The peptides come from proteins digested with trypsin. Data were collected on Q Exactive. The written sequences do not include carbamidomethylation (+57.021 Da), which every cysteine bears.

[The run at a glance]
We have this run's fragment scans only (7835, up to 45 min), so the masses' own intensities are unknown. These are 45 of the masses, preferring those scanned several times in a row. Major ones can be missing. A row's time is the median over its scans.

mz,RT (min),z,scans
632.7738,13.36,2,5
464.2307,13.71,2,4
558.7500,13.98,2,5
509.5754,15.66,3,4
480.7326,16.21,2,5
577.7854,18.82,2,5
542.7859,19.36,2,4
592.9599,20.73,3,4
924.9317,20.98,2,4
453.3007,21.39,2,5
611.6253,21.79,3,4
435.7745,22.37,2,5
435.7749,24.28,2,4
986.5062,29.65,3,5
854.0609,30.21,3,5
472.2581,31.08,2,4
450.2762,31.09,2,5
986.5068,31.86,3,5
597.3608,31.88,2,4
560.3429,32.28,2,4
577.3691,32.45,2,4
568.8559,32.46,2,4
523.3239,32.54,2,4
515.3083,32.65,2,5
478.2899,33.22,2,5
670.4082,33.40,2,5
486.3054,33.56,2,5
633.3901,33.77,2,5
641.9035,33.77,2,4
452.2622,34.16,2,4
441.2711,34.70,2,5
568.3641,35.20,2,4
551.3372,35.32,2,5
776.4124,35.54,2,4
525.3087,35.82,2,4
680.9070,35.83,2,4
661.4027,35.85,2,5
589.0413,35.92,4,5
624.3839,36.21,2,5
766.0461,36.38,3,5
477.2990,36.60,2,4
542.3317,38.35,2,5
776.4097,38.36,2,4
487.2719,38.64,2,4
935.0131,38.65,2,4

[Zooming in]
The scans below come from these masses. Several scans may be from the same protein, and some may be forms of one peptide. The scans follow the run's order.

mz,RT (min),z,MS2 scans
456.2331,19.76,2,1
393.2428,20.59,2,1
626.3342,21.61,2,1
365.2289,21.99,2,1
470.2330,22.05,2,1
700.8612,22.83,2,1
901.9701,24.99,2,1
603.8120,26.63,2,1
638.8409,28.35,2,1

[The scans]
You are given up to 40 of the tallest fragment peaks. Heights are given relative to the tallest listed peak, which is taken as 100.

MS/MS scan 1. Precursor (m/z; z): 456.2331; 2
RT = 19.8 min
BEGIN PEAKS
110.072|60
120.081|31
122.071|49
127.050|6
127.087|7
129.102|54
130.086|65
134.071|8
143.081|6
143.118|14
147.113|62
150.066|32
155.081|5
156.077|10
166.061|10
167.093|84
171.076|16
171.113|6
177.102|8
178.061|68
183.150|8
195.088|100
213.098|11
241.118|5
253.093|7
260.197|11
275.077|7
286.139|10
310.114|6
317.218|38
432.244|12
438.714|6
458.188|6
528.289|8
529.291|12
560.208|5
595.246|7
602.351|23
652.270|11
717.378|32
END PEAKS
Leading candidate: HGDLNEVK
Posterior probability: 80%
Peak identities:
| m/z | ion |
|---|---|
| 147.11 | y1+ |
| 602.35 | y5+ |
| 717.38 | y6+ |
| 195.09 | b2+ |
| 310.11 | b3+ |
| 129.10 | y1-H2O+ |
| 130.09 | y1-NH3+ |
| 167.09 | a2+ |
| 286.14 | internal GDL |
| 110.07 | immonium H |

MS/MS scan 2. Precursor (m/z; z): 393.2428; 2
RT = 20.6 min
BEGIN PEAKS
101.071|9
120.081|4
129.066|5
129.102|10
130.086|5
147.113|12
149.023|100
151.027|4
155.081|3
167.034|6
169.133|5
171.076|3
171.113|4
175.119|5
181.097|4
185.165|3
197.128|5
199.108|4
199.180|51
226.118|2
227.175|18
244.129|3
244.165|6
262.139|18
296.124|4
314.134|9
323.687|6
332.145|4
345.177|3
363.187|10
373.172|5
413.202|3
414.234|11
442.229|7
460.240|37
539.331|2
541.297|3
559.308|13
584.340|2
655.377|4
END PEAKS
Leading candidate: LIVPTDK
Posterior probability: 99%
Peak identities:
| m/z | ion |
|---|---|
| 147.11 | y1+ |
| 262.14 | y2+ |
| 363.19 | y3+ |
| 460.24 | y4+ |
| 559.31 | y5+ |
| 227.18 | b2+ |
| 129.10 | y1-H2O+ |
| 130.09 | y1-NH3+ |
| 244.13 | y2-H2O+ |
| 345.18 | y3-H2O+ |
| 442.23 | y4-H2O+ |
| 541.30 | y5-H2O+ |
| 199.18 | a2+ |
| 169.13 | internal VP-CO |
| 171.11 | internal PT-CO |
| 181.10 | internal PT-H2O |
| 197.13 | internal VP |
| 199.11 | internal PT |
| 296.12 | internal PTD-H2O |
| 314.13 | internal PTD |
| 413.20 | internal VPTD |

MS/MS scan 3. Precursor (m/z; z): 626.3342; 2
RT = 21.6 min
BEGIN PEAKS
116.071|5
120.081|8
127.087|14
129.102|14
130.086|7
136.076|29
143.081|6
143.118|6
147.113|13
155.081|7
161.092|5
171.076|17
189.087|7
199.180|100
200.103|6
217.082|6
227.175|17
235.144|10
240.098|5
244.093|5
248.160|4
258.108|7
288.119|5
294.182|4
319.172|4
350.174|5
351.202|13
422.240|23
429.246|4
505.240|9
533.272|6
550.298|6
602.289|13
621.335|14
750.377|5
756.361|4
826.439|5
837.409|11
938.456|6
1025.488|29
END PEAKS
Leading candidate: LISTSEAQAGFK
Posterior probability: 99%
Peak identities:
| m/z | ion |
|---|---|
| 147.11 | y1+ |
| 294.18 | y2+ |
| 351.20 | y3+ |
| 422.24 | y4+ |
| 550.30 | y5+ |
| 621.34 | y6+ |
| 750.38 | y7+ |
| 837.41 | y8+ |
| 938.46 | y9+ |
| 1025.49 | y10+ |
| 227.18 | b2+ |
| 129.10 | y1-H2O+ |
| 130.09 | y1-NH3+ |
| 533.27 | y5-NH3+ |
| 199.18 | a2+ |
| 161.09 | internal ST-CO |
| 171.08 | internal ST-H2O |
| 189.09 | internal ST |
| 200.10 | internal AQ |
| 217.08 | internal SE |
| 288.12 | internal SEA |
| 120.08 | immonium F |

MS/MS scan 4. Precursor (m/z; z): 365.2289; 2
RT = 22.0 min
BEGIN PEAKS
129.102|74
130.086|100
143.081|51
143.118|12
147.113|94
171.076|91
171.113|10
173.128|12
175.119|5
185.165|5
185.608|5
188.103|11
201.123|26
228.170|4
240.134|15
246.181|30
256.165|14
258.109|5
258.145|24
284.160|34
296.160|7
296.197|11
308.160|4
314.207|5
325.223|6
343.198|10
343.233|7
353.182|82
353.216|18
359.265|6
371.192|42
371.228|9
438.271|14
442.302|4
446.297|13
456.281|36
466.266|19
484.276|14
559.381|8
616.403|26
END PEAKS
Leading candidate: AADILVK
Posterior probability: 80%
Competing matches: EAVALVK (10%)
Different peptides fit this precursor.
Peak identities, assuming the first:
| m/z | ion |
|---|---|
| 147.11 | y1+ |
| 246.18 | y2+ |
| 359.27 | y3+ |
| 143.08 | b2+ |
| 258.11 | b3+ |
| 371.19 | b4+ |
| 484.28 | b5+ |
| 129.10 | y1-H2O+ |
| 130.09 | y1-NH3+ |
| 228.17 | y2-H2O+ |
| 353.18 | b4-H2O+ |
| 466.27 | b5-H2O+ |
| 343.20 | a4+ |
| 456.28 | a5+ |

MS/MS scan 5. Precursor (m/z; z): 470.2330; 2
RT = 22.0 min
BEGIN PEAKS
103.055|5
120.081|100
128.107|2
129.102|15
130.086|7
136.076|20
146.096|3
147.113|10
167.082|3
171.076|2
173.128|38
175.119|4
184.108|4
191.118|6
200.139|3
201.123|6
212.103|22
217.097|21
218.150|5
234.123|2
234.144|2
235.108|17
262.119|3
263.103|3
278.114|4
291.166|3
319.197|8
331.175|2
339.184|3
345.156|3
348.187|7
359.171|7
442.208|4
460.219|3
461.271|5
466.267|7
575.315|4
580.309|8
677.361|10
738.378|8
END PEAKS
Leading candidate: FDPNFTAK
Posterior probability: 99%
Peak identities:
| m/z | ion |
|---|---|
| 147.11 | y1+ |
| 218.15 | y2+ |
| 319.20 | y3+ |
| 466.27 | y4+ |
| 580.31 | y5+ |
| 677.36 | y6+ |
| 339.18 | y6++ |
| 263.10 | b2+ |
| 129.10 | y1-H2O+ |
| 130.09 | y1-NH3+ |
| 200.14 | y2-H2O+ |
| 201.12 | y2-NH3+ |
| 235.11 | a2+ |
| 184.11 | internal PN-CO |
| 212.10 | internal PN |
| 234.12 | internal NF-CO |
| 262.12 | internal NF |
| 359.17 | internal PNF |
| 460.22 | internal PNFT |
| 120.08 | immonium F |

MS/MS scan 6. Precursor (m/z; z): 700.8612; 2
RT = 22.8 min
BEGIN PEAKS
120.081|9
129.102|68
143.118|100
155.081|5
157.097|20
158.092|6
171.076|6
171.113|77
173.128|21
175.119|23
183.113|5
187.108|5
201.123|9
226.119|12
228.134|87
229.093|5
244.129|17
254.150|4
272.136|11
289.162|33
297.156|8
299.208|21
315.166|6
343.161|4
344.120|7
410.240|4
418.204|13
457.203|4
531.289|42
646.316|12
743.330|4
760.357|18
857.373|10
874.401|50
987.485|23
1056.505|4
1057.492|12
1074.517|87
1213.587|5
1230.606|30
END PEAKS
Leading candidate: AVGVSLNNDLENR
Posterior probability: 99%
Peak identities:
| m/z | ion |
|---|---|
| 175.12 | y1+ |
| 289.16 | y2+ |
| 418.20 | y3+ |
| 531.29 | y4+ |
| 646.32 | y5+ |
| 760.36 | y6+ |
| 874.40 | y7+ |
| 987.49 | y8+ |
| 1074.52 | y9+ |
| 1230.61 | y11+ |
| 171.11 | b2+ |
| 228.13 | b3+ |
| 158.09 | y1-NH3+ |
| 272.14 | y2-NH3+ |
| 743.33 | y6-NH3+ |
| 857.37 | y7-NH3+ |
| 1056.51 | y9-H2O+ |
| 1057.49 | y9-NH3+ |
| 1213.59 | y11-NH3+ |
| 143.12 | a2+ |
| 129.10 | internal VG-CO |
| 157.10 | internal VG |
| 173.13 | internal SL-CO |
| 183.11 | internal SL-H2O |
| 187.11 | internal VS |
| 201.12 | internal SL |
| 226.12 | internal GVS-H2O |
| 229.09 | internal NN |
| 244.13 | internal GVS |
| 297.16 | internal SLN-H2O |
| 315.17 | internal SLN |
| 343.16 | internal NDL |
| 344.12 | internal NND |
| 457.20 | internal LNND |

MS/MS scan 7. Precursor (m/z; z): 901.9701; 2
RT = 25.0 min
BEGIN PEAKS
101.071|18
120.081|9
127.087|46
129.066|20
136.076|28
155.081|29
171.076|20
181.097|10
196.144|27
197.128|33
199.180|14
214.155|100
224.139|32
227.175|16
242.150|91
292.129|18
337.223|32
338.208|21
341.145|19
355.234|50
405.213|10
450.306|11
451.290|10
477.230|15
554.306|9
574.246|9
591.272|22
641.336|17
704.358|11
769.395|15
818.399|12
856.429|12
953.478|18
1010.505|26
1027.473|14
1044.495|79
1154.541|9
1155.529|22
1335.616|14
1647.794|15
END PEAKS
Leading candidate: QIIIYQPENLNSQDK
Posterior probability: 99%
Peak identities:
| m/z | ion |
|---|---|
| 477.23 | y4+ |
| 591.27 | y5+ |
| 704.36 | y6+ |
| 818.40 | y7+ |
| 1044.50 | y9+ |
| 1335.62 | y11+ |
| 242.15 | b2+ |
| 355.23 | b3+ |
| 574.25 | y5-NH3+ |
| 1027.47 | y9-NH3+ |
| 1154.54 | y10-H2O+ |
| 1155.53 | y10-NH3+ |
| 224.14 | b2-H2O+ |
| 337.22 | b3-H2O+ |
| 338.21 | b3-NH3+ |
| 450.31 | b4-H2O+ |
| 451.29 | b4-NH3+ |
| 101.07 | a1+ |
| 214.16 | a2+ |
| 199.18 | internal II-CO |
| 227.18 | internal II |
| 292.13 | internal YQ |
| 341.15 | internal PEN |
| 405.21 | internal IYQ |
| 136.08 | immonium Y |

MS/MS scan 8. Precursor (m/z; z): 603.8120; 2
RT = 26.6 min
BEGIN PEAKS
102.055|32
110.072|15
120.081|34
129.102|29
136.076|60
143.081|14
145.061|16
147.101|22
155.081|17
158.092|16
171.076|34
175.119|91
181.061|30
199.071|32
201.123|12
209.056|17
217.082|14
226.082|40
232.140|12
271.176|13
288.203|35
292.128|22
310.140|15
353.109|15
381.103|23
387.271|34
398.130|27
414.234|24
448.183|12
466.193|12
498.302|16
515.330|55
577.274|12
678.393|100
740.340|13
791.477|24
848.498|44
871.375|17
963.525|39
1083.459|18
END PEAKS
Leading candidate: ENDGLYQVLR
Posterior probability: 99%
Peak identities:
| m/z | ion |
|---|---|
| 175.12 | y1+ |
| 288.20 | y2+ |
| 387.27 | y3+ |
| 515.33 | y4+ |
| 678.39 | y5+ |
| 791.48 | y6+ |
| 848.50 | y7+ |
| 963.53 | y8+ |
| 158.09 | y1-NH3+ |
| 271.18 | y2-NH3+ |
| 498.30 | y4-NH3+ |
| 226.08 | b2-H2O+ |
| 398.13 | b4-H2O+ |
| 102.06 | a1+ |
| 292.13 | internal YQ |
| 136.08 | immonium Y |

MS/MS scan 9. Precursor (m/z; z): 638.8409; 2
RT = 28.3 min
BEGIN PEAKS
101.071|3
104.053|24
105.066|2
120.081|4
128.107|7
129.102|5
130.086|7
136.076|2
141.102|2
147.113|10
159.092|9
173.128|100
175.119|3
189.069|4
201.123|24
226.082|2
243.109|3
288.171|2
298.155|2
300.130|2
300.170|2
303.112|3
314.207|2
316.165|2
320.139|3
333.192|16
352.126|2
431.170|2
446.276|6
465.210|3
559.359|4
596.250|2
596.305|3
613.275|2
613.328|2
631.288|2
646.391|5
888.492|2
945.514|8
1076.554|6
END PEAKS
Leading candidate: SIMGNQSLLWK
Posterior probability: 99%
Peak identities:
| m/z | ion |
|---|---|
| 147.11 | y1+ |
| 333.19 | y2+ |
| 446.28 | y3+ |
| 559.36 | y4+ |
| 646.39 | y5+ |
| 888.49 | y7+ |
| 945.51 | y8+ |
| 1076.55 | y9+ |
| 201.12 | b2+ |
| 631.29 | b6+ |
| 129.10 | y1-H2O+ |
| 130.09 | y1-NH3+ |
| 316.17 | y2-NH3+ |
| 613.28 | b6-H2O+ |
| 173.13 | a2+ |
| 189.07 | internal MG |
| 243.11 | internal NQ |
| 300.13 | internal GNQ |
| 300.17 | internal LW |
| 303.11 | internal MGN |
| 314.21 | internal SLL |
| 431.17 | internal MGNQ |
| 101.07 | immonium Q |
| 104.05 | immonium M |
| 159.09 | immonium W |

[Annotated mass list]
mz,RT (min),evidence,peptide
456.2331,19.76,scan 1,HGDLNEVK (uncertain)
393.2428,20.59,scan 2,LIVPTDK
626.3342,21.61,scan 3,LISTSEAQAGFK
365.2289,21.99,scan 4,AADILVK (uncertain)
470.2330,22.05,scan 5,FDPNFTAK
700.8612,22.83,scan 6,AVGVSLNNDLENR
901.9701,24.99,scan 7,QIIIYQPENLNSQDK
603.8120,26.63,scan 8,ENDGLYQVLR
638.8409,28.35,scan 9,SIMGNQSLLWK